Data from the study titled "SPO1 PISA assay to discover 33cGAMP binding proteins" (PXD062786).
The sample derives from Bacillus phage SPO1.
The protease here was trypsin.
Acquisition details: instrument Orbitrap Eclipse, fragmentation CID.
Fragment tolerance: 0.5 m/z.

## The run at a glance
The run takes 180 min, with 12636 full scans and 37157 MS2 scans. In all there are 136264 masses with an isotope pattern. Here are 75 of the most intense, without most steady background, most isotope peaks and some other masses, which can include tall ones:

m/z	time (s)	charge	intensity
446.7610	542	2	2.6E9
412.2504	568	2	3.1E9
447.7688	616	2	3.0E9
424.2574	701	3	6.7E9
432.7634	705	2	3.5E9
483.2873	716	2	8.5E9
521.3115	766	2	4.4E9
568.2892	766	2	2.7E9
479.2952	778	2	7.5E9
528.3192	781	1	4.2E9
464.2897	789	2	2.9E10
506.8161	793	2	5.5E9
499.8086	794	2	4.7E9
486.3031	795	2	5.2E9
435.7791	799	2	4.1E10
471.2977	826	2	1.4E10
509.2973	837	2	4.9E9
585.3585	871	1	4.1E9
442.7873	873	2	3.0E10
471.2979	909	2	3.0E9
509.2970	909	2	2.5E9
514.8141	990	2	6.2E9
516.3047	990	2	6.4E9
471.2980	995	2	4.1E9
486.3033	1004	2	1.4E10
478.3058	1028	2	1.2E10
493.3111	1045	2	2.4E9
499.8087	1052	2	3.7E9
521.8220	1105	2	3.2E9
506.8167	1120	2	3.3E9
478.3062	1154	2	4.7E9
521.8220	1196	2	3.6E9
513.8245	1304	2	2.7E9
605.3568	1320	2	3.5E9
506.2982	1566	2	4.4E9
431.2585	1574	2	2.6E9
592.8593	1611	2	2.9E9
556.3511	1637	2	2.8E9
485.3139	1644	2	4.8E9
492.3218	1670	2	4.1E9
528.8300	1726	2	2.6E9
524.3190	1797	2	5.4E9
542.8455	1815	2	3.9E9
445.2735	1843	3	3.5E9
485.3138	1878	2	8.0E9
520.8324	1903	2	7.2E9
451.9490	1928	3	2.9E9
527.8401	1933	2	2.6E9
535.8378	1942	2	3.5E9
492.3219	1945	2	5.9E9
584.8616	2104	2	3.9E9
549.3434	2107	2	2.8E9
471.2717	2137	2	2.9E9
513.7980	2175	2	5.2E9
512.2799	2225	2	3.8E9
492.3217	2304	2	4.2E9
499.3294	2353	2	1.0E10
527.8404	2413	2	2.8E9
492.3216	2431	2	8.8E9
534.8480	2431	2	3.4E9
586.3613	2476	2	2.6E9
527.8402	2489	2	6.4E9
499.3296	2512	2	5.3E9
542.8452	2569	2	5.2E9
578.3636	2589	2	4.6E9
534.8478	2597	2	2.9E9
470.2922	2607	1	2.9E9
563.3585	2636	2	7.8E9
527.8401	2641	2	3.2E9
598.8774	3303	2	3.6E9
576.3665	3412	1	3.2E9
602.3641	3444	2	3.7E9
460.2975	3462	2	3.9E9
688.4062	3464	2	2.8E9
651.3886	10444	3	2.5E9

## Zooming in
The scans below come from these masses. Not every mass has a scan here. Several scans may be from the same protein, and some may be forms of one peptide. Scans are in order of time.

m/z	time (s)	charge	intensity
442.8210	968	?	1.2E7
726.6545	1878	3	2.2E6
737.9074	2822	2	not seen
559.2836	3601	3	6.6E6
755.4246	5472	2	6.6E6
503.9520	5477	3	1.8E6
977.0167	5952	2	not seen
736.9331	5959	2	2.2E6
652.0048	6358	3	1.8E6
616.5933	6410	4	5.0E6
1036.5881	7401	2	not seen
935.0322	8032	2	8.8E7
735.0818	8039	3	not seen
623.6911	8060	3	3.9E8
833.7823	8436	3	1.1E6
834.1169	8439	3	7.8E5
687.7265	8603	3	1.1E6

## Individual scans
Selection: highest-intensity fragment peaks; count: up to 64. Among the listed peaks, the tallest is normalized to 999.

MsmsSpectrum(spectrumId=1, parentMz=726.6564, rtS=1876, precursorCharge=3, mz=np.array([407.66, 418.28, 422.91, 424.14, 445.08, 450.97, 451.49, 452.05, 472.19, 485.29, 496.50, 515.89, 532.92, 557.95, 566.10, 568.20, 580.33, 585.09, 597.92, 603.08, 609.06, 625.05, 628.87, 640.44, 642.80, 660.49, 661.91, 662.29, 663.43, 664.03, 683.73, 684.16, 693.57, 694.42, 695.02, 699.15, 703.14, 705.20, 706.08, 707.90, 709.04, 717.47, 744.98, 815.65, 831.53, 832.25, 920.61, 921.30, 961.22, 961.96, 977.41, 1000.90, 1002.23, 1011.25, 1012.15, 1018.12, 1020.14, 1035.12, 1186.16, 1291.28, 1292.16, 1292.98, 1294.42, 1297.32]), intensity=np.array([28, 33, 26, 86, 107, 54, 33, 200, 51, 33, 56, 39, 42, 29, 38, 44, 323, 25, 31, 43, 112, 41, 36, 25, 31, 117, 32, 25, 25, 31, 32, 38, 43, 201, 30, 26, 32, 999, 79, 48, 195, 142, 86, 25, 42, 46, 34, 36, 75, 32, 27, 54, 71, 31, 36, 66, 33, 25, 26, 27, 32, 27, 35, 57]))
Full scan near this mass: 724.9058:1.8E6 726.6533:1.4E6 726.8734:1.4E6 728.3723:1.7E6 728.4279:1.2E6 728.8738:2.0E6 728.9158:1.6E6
ID: (tmtpro)-GGYYSEGPAAEM(ox)EM(ox)GHR (probable)
Interpreted peaks: 515.89 is y4 | 496.50 is y8^2+ | 580.33 is y10^2+ | 609.06 is y11^2+ | 717.47 is y13^2+ | 744.98 is b4 | 832.25 is b5 | 961.22 is b6 | 1018.12 is b7 | 1002.23 is b16^2+

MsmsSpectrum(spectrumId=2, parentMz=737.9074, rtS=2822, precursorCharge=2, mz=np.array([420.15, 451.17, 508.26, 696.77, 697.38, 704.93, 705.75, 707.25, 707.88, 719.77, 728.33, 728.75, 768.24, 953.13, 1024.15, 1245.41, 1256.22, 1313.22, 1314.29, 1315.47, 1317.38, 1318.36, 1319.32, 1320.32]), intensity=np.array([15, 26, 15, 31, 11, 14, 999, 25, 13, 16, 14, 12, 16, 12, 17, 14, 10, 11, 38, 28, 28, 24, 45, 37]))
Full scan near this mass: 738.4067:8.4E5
ID: (tmtpro)-GTEDM(ox)IGK(tmtpro) (probable)
Interpreted peaks: 451.17 is y1 | 508.26 is y2 | 707.25 is b4

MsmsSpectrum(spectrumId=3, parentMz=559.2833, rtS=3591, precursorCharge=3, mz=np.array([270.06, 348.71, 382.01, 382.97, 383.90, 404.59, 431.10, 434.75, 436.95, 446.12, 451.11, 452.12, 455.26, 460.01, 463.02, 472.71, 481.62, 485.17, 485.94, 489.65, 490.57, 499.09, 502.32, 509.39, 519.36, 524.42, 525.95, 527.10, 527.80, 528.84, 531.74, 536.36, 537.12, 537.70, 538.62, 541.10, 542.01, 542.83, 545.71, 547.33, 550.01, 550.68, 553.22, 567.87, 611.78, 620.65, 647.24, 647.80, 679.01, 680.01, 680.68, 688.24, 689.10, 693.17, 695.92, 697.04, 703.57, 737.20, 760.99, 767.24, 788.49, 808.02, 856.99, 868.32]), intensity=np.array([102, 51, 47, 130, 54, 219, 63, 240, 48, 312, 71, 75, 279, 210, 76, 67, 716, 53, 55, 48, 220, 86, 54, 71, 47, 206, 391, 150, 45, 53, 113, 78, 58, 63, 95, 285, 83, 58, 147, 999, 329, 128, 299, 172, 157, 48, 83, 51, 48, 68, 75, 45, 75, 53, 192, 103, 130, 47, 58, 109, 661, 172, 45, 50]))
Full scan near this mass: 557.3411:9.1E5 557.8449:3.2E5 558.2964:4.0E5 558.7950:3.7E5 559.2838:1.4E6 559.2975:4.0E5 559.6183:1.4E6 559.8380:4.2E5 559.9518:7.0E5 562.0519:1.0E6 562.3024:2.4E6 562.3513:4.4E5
ID: (tmtpro)-M(ox)IDGATAQNALNH (secure)
Interpreted peaks: 382.97 is y3 | 567.87 is y5 | 695.92 is y6 | 767.24 is y7 | 434.75 is y8^2+ | 680.01 is b3 | 737.20 is b4 | 808.02 is b5 | 455.26 is b6^2+ | 490.57 is b7^2+ | 611.78 is b9^2+ | 647.24 is b10^2+ | 703.57 is b11^2+ | 550.01 is y5-18 | 446.12 is b6-18^2+ | 481.62 is b7-18^2+ | 545.71 is b8-18^2+ | 553.22 is p-18^3+ | 697.04 is y6 13C

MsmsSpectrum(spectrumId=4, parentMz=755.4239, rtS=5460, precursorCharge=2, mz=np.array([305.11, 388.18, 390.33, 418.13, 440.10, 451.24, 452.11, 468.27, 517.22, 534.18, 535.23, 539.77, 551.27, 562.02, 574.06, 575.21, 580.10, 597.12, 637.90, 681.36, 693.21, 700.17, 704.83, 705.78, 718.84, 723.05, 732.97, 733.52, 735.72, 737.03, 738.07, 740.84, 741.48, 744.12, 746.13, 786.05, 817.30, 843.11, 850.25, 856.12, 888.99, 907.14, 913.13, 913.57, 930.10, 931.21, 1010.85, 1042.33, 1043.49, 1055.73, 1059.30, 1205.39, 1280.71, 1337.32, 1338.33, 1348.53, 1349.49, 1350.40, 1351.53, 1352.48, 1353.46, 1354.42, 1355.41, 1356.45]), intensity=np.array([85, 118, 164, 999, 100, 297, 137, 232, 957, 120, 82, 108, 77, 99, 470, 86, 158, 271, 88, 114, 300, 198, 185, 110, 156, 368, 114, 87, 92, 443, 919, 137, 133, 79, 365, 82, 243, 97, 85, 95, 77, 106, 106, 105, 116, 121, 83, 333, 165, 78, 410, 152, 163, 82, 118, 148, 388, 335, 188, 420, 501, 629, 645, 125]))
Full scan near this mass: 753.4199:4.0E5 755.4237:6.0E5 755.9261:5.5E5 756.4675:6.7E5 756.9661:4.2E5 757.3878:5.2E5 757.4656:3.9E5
ID: (tmtpro)-YEGYIEK(tmtpro) (secure)
Interpreted peaks: 451.24 is y1 | 580.10 is y2 | 693.21 is y3 | 856.12 is y4 | 913.57 is y5 | 1042.33 is y6 | 468.27 is b1 | 597.12 is b2 | 817.30 is b4 | 1059.30 is b6 | 440.10 is a1 | 746.13 is p-18^2+ | 1043.49 is y6 13C

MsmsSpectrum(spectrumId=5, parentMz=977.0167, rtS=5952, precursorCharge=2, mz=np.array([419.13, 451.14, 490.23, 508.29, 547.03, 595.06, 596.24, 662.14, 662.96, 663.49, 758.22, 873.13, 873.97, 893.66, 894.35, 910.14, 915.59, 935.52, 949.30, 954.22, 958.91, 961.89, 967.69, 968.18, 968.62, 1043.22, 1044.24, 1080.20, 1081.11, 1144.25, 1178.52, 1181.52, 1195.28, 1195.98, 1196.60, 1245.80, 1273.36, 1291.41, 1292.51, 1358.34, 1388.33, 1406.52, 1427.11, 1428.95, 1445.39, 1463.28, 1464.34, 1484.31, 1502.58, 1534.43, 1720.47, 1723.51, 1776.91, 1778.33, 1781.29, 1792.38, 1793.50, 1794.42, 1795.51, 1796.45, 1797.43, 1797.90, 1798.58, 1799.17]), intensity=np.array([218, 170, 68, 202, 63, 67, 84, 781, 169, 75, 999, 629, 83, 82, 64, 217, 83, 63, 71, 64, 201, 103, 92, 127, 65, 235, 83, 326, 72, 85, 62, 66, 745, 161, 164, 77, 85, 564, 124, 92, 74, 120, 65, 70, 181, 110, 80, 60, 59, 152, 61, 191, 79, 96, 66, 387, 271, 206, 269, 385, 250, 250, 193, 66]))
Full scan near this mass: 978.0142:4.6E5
ID: (tmtpro)-NAGDFTAVDYSGK(tmtpro) (secure)
Interpreted peaks: 451.14 is y1 | 508.29 is y2 | 595.06 is y3 | 758.22 is y4 | 873.13 is y5 | 1043.22 is y7 | 1144.25 is y8 | 1291.41 is y9 | 1406.52 is y10 | 1463.28 is y11 | 1534.43 is y12 | 419.13 is b1 | 547.03 is b3 | 662.14 is b4 | 910.14 is b6 | 1080.20 is b8 | 1195.28 is b9 | 1358.34 is b10 | 1445.39 is b11 | 1502.58 is b12 | 954.22 is y6-18 | 1273.36 is y9-18 | 1388.33 is y10-18 | 1484.31 is b12-18 | 967.69 is p-18^2+ | 662.96 is b4 13C | 873.97 is y5 13C | 1044.24 is y7 13C | 1081.11 is b8 13C | 1292.51 is y9 13C | 1464.34 is y11 13C

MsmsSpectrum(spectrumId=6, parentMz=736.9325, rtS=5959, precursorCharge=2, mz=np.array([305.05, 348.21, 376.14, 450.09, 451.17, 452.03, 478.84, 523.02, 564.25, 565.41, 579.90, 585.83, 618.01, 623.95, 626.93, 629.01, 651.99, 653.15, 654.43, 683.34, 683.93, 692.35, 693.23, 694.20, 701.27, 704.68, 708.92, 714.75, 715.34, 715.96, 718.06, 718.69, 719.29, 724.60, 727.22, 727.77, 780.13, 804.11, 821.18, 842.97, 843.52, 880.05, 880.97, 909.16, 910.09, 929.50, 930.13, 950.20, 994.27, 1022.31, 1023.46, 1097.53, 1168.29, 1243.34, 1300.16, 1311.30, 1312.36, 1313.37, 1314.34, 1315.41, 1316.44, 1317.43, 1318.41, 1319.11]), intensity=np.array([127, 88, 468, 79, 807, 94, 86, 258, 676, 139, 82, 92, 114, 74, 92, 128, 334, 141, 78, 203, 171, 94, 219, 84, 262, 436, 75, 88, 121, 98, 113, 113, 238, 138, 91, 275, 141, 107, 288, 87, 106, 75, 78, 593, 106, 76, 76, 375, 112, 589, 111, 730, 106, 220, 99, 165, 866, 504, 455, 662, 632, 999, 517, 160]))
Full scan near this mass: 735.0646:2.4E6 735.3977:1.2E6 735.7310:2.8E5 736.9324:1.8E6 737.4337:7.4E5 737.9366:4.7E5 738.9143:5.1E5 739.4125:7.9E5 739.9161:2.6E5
ID: (tmtpro)-AFEQELK(tmtpro) (secure)
Interpreted peaks: 451.17 is y1 | 564.25 is y2 | 693.23 is y3 | 821.18 is y4 | 950.20 is y5 | 1097.53 is y6 | 376.14 is b1 | 523.02 is b2 | 651.99 is b3 | 780.13 is b4 | 909.16 is b5 | 1022.31 is b6 | 348.21 is a1 | 623.95 is a3 | 727.77 is p-18^2+ | 452.03 is y1 13C | 565.41 is y2 13C | 653.15 is b3 13C | 694.20 is y3 13C | 910.09 is b5 13C | 1023.46 is b6 13C

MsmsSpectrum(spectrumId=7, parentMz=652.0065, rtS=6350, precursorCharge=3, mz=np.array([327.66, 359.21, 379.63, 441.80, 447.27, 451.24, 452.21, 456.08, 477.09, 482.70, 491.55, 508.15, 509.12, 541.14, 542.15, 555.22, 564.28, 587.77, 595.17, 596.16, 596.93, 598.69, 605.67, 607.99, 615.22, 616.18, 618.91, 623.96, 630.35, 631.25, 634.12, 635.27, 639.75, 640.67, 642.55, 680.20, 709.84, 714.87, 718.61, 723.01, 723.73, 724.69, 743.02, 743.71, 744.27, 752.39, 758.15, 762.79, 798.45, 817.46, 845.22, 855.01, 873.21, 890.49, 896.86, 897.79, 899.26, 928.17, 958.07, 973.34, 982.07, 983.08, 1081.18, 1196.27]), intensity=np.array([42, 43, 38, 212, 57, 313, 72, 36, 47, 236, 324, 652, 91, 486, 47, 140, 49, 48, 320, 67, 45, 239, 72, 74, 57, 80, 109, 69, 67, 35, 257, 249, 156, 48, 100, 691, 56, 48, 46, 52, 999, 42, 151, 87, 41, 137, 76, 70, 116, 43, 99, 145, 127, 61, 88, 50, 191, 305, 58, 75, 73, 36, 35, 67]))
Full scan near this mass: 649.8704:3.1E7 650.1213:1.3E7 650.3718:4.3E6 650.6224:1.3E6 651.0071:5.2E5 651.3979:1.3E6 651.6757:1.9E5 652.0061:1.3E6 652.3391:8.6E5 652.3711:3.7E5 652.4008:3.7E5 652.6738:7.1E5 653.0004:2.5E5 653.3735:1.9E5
Against scan 5, this peptide measures about 0.98 Da heavier. The peaks in common include that scan's y1, y2, y3, y4 and y5.
ID: (tmtpro)-N(deam)AGDFTAVDYSGK(tmtpro) (probable)
Interpreted peaks: 451.24 is y1 | 508.15 is y2 | 595.17 is y3 | 758.15 is y4 | 379.63 is y4^2+ | 873.21 is y5 | 456.08 is b6^2+ | 491.55 is b7^2+ | 541.14 is b8^2+ | 1196.27 is b9 | 598.69 is b9^2+ | 680.20 is b10^2+ | 723.73 is b11^2+ | 752.39 is b12^2+ | 482.70 is b7-18^2+ | 452.21 is y1 13C | 509.12 is y2 13C | 596.16 is y3 13C

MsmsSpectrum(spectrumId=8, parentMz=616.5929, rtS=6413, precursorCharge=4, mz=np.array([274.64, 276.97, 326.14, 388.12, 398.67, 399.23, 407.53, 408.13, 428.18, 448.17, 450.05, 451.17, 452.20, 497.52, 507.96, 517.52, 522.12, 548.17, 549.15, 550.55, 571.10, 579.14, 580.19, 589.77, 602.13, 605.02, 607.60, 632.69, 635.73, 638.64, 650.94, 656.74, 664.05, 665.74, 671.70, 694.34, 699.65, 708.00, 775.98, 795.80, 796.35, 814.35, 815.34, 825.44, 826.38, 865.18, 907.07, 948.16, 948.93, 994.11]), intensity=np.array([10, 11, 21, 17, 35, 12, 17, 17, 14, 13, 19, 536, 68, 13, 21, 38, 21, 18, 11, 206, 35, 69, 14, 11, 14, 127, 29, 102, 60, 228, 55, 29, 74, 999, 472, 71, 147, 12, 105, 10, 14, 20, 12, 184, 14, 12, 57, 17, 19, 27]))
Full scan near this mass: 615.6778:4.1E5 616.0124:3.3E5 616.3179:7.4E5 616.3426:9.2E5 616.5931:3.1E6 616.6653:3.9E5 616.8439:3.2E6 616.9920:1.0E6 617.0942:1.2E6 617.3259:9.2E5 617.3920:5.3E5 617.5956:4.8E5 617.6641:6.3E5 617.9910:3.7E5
ID: (tmtpro)-K(tmtpro)EDDQYYVYTVK(tmtpro) (secure)
Interpreted peaks: 451.17 is y1 | 550.55 is y2 | 326.14 is y3^2+ | 694.34 is b6^2+ | 775.98 is b7^2+ | 825.44 is b8^2+ | 907.07 is b9^2+ | 452.20 is y1 13C

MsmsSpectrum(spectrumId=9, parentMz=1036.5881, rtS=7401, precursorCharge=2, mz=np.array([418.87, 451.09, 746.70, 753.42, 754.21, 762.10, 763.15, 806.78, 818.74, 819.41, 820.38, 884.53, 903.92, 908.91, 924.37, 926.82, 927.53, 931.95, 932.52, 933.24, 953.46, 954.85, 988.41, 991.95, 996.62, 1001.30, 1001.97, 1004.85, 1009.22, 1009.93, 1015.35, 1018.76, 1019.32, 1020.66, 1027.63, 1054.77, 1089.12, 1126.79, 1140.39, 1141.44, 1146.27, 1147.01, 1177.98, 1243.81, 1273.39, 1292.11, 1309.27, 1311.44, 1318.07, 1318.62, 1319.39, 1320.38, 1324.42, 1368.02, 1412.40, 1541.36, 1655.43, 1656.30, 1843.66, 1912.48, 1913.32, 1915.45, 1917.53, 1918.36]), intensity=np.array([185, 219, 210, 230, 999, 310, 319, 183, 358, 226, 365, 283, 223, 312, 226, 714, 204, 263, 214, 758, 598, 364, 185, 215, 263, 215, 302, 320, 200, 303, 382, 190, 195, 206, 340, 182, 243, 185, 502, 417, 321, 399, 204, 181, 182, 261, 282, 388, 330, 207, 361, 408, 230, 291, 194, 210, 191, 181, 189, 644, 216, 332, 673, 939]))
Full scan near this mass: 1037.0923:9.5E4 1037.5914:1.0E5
ID: (tmtpro)-LNETGILTGDTTTK(tmtpro) (secure)
Interpreted peaks: 451.09 is y1 | 754.21 is y4 | 1140.39 is y8 | 762.10 is b4 | 819.41 is b5 | 932.52 is b6 | 1146.27 is b8 | 1318.62 is b10 | 1027.63 is p-18^2+ | 1141.44 is y8 13C

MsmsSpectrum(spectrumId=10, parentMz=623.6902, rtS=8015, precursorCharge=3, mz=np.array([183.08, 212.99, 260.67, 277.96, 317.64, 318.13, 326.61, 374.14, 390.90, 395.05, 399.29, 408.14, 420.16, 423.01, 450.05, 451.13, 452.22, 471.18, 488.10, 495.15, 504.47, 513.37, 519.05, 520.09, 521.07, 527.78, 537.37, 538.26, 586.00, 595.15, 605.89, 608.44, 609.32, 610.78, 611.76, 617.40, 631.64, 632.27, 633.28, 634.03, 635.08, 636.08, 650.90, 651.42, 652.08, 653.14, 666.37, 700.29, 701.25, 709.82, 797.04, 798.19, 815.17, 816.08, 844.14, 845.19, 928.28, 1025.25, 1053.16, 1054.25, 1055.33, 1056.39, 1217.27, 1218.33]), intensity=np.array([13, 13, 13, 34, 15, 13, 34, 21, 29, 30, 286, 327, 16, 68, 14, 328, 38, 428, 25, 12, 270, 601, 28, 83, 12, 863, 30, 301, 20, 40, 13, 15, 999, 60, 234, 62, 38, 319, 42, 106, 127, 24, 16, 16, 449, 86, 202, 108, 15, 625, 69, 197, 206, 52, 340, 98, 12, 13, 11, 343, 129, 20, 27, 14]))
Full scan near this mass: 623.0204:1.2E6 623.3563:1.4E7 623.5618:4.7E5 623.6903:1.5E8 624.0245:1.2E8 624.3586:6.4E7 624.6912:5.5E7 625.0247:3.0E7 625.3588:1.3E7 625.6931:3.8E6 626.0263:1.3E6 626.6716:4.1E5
ID: (tmtpro)-DVLPDPIYNSK(tmtpro) (secure)
Interpreted peaks: 451.13 is y1 | 538.26 is y2 | 652.08 is y3 | 326.61 is y3^2+ | 815.17 is y4 | 408.14 is y4^2+ | 928.28 is y5 | 513.37 is y6^2+ | 519.05 is b2 | 632.27 is b3 | 844.14 is b5 | 471.18 is b6^2+ | 1054.25 is b7 | 527.78 is b7^2+ | 1217.27 is b8 | 609.32 is b8^2+ | 666.37 is b9^2+ | 709.82 is b10^2+ | 520.09 is y2-18 | 634.03 is y3-18 | 635.08 is y3-17 | 797.04 is y4-18 | 798.19 is y4-17 | 504.47 is y6-18^2+ or y6-17^2+ | 452.22 is y1 13C | 521.07 is y2-18 13C | 633.28 is b3 13C | 636.08 is y3-17 13C | 653.14 is y3 13C | 816.08 is y4 13C | 845.19 is b5 13C | 1055.33 is b7 13C | 1218.33 is b8 13C

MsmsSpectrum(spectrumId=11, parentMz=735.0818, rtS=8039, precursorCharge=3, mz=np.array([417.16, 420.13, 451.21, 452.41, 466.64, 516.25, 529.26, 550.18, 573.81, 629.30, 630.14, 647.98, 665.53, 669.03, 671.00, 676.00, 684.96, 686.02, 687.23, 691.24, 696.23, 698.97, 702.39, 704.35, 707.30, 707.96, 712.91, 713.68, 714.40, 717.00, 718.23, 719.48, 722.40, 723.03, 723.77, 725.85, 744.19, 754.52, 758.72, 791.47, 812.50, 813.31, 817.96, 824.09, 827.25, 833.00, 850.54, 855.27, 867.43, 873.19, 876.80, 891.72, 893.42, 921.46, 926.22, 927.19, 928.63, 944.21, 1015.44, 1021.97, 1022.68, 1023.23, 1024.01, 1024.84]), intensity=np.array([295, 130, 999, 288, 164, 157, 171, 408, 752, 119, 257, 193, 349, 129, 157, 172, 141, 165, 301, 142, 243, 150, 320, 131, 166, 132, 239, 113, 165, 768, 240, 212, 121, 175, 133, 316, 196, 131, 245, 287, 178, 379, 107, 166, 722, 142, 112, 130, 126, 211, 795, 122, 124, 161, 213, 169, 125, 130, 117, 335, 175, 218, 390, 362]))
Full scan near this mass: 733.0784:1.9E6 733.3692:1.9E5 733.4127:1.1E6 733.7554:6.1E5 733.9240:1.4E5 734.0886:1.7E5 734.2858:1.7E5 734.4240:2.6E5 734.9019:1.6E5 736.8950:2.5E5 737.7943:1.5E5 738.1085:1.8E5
ID: (tmtpro)-DYIHVVDLAEGHVK(tmtpro) (secure)
Interpreted peaks: 451.21 is y1 | 550.18 is y2 | 687.23 is y3 | 744.19 is y4 | 873.19 is y5 | 944.21 is y6 | 529.26 is y7^2+ | 686.02 is y10^2+ | 754.52 is y11^2+ | 420.13 is b1 | 696.23 is b3 | 417.16 is b4^2+ | 466.64 is b5^2+ | 516.25 is b6^2+ | 573.81 is b7^2+ | 630.14 is b8^2+ | 665.53 is b9^2+ | 758.72 is b11^2+ | 827.25 is b12^2+ | 876.80 is b13^2+

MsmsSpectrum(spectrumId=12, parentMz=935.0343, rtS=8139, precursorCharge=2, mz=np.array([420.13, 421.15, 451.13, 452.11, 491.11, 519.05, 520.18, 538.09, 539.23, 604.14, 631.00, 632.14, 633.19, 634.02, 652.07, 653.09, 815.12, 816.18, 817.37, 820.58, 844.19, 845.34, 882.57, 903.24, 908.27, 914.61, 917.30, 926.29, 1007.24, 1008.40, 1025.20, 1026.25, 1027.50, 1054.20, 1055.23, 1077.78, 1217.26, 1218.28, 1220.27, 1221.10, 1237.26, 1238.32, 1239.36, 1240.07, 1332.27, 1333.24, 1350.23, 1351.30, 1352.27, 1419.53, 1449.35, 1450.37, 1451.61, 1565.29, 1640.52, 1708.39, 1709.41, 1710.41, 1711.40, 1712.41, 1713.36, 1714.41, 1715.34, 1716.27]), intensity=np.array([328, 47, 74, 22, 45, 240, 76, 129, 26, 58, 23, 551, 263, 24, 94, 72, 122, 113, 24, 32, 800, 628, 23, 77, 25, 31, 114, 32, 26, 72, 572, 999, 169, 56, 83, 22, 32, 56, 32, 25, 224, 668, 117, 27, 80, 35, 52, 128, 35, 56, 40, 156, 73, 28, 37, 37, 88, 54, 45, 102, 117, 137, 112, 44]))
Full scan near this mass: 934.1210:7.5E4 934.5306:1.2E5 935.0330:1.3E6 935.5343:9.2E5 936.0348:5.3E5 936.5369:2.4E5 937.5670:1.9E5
Same neutral mass as scan 10, in a different charge state, but 2 min later. The peaks in common include scan 10's b3, b5, b7, b8, y1, y2, y3 and y4.
ID: (tmtpro)-DVLPDPIYNSK(tmtpro) (secure)
Interpreted peaks: 451.13 is y1 | 538.09 is y2 | 652.07 is y3 | 815.12 is y4 | 1025.20 is y6 | 1237.26 is y8 | 420.13 is b1 | 519.05 is b2 | 632.14 is b3 | 844.19 is b5 | 1054.20 is b7 | 1217.26 is b8 | 1007.24 is y6-18 | 1008.40 is y6-17 | 1220.27 is y8-17 | 491.11 is a2 | 604.14 is a3 | 421.15 is b1 13C | 452.11 is y1 13C | 539.23 is y2 13C | 633.19 is b3 13C | 1221.10 is y8-17 13C

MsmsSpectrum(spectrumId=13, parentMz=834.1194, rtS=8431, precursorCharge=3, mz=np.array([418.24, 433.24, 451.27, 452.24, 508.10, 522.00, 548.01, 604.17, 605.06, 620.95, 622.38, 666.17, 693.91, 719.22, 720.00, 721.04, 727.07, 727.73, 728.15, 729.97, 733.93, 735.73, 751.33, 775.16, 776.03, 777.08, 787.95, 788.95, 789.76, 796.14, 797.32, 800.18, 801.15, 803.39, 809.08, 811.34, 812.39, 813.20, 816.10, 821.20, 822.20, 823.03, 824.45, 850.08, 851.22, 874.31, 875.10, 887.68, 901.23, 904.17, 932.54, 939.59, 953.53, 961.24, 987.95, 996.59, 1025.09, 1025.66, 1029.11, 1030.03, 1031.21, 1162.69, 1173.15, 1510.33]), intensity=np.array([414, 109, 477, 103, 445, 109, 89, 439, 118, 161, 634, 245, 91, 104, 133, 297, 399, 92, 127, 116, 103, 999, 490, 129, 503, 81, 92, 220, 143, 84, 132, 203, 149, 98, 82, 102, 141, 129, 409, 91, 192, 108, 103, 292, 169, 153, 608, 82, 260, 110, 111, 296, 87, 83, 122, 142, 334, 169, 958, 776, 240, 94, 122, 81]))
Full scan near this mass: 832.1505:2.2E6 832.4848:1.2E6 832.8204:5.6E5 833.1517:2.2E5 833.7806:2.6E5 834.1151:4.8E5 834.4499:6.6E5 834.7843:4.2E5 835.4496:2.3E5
ID: (tmtpro)-QEPEIQPGFGYVVENGK(tmtpro) at M+1 (secure)
Interpreted peaks: 451.27 is y1 | 508.10 is y2 | 622.38 is y3 | 751.33 is y4 | 735.73 is y11^2+ | 800.18 is y12^2+ | 901.23 is b5 | 666.17 is b9^2+ | 776.03 is b11^2+ | 875.10 is b13^2+ | 939.59 is b14^2+ | 996.59 is b15^2+ | 1025.09 is b16^2+ | 604.17 is y3-18 | 433.24 is b1 or y1-18 | 452.24 is y1 13C | 605.06 is y3-18 13C

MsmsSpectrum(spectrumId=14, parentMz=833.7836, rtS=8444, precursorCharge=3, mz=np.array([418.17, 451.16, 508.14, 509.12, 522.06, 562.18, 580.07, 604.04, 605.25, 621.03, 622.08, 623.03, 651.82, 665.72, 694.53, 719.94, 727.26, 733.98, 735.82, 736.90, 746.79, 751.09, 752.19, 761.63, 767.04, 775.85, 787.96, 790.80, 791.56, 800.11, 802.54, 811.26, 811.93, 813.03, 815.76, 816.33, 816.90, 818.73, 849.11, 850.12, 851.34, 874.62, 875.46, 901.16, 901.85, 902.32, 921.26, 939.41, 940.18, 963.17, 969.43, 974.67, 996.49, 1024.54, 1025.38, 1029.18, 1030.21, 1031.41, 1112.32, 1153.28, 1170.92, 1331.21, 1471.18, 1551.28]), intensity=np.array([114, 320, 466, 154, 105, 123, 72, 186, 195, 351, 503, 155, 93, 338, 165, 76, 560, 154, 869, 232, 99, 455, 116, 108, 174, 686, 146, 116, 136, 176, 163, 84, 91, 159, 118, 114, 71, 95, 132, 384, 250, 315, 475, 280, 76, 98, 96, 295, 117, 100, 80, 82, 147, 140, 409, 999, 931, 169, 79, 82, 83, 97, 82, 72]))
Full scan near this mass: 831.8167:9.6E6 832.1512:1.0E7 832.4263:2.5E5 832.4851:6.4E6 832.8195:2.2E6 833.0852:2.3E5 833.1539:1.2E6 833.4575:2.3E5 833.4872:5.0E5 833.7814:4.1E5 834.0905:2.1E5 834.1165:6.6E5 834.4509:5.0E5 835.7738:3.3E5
ID: (tmtpro)-QEPEIQPGFGYVVENGK(tmtpro) (secure)
Interpreted peaks: 451.16 is y1 | 508.14 is y2 | 622.08 is y3 | 751.09 is y4 | 850.12 is y5 | 1112.32 is y7 | 735.82 is y11^2+ | 800.11 is y12^2+ | 921.26 is y14^2+ | 969.43 is y15^2+ | 562.18 is b2 | 787.96 is b4 | 901.16 is b5 | 1029.18 is b6 | 665.72 is b9^2+ | 694.53 is b10^2+ | 775.85 is b11^2+ | 874.62 is b13^2+ | 939.41 is b14^2+ | 996.49 is b15^2+ | 604.04 is y3-18 | 790.80 is y12-18^2+ | 816.33 is b12-18^2+ | 509.12 is y2 13C | 623.03 is y3 13C | 752.19 is y4 13C

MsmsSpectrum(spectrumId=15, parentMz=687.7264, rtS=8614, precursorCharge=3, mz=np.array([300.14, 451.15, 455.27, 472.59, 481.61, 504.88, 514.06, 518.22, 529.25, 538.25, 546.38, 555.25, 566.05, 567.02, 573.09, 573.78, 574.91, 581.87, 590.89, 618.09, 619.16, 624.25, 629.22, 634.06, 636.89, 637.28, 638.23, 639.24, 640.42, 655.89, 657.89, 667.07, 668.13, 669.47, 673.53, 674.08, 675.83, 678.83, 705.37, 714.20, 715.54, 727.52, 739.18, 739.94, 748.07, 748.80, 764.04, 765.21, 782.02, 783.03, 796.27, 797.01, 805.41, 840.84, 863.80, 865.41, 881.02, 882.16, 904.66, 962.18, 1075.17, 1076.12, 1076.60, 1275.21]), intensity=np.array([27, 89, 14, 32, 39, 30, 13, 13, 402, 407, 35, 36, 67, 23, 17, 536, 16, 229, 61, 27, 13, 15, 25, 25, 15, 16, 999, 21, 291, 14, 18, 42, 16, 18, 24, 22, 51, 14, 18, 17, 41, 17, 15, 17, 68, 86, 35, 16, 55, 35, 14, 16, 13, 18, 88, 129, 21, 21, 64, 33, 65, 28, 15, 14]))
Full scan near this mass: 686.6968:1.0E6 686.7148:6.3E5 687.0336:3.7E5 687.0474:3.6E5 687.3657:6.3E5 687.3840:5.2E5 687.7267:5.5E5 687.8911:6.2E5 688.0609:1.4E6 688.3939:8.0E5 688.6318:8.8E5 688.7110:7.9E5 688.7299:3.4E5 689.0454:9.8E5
ID: (tmtpro)-AGTVLYVTAVDTDK(tmtpro) (favoured)
Interpreted peaks: 451.15 is y1 | 566.05 is y2 | 667.07 is y3 | 782.02 is y4 | 555.25 is b8^2+ | 590.89 is b9^2+ | 640.42 is b10^2+ | 748.80 is b12^2+ | 581.87 is b9-18^2+ | 567.02 is y2 13C | 668.13 is y3 13C | 783.03 is y4 13C

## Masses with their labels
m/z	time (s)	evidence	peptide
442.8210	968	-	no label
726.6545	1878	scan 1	(tmtpro)-GGYYSEGPAAEM(ox)EM(ox)GHR
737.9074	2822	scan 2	(tmtpro)-GTEDM(ox)IGK(tmtpro)
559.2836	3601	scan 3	(tmtpro)-M(ox)IDGATAQNALNH
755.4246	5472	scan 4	(tmtpro)-YEGYIEK(tmtpro)
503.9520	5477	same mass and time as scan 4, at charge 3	(tmtpro)-YEGYIEK(tmtpro)
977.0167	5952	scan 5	(tmtpro)-NAGDFTAVDYSGK(tmtpro)
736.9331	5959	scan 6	(tmtpro)-AFEQELK(tmtpro)
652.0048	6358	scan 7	(tmtpro)-N(deam)AGDFTAVDYSGK(tmtpro)
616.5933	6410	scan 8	(tmtpro)-K(tmtpro)EDDQYYVYTVK(tmtpro)
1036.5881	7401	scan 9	(tmtpro)-LNETGILTGDTTTK(tmtpro)
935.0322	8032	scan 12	(tmtpro)-DVLPDPIYNSK(tmtpro)
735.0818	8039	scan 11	(tmtpro)-DYIHVVDLAEGHVK(tmtpro)
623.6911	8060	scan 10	(tmtpro)-DVLPDPIYNSK(tmtpro)
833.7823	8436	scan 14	(tmtpro)-QEPEIQPGFGYVVENGK(tmtpro)
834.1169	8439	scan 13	(tmtpro)-QEPEIQPGFGYVVENGK(tmtpro) at M+1
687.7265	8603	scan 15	(tmtpro)-AGTVLYVTAVDTDK(tmtpro) (uncertain)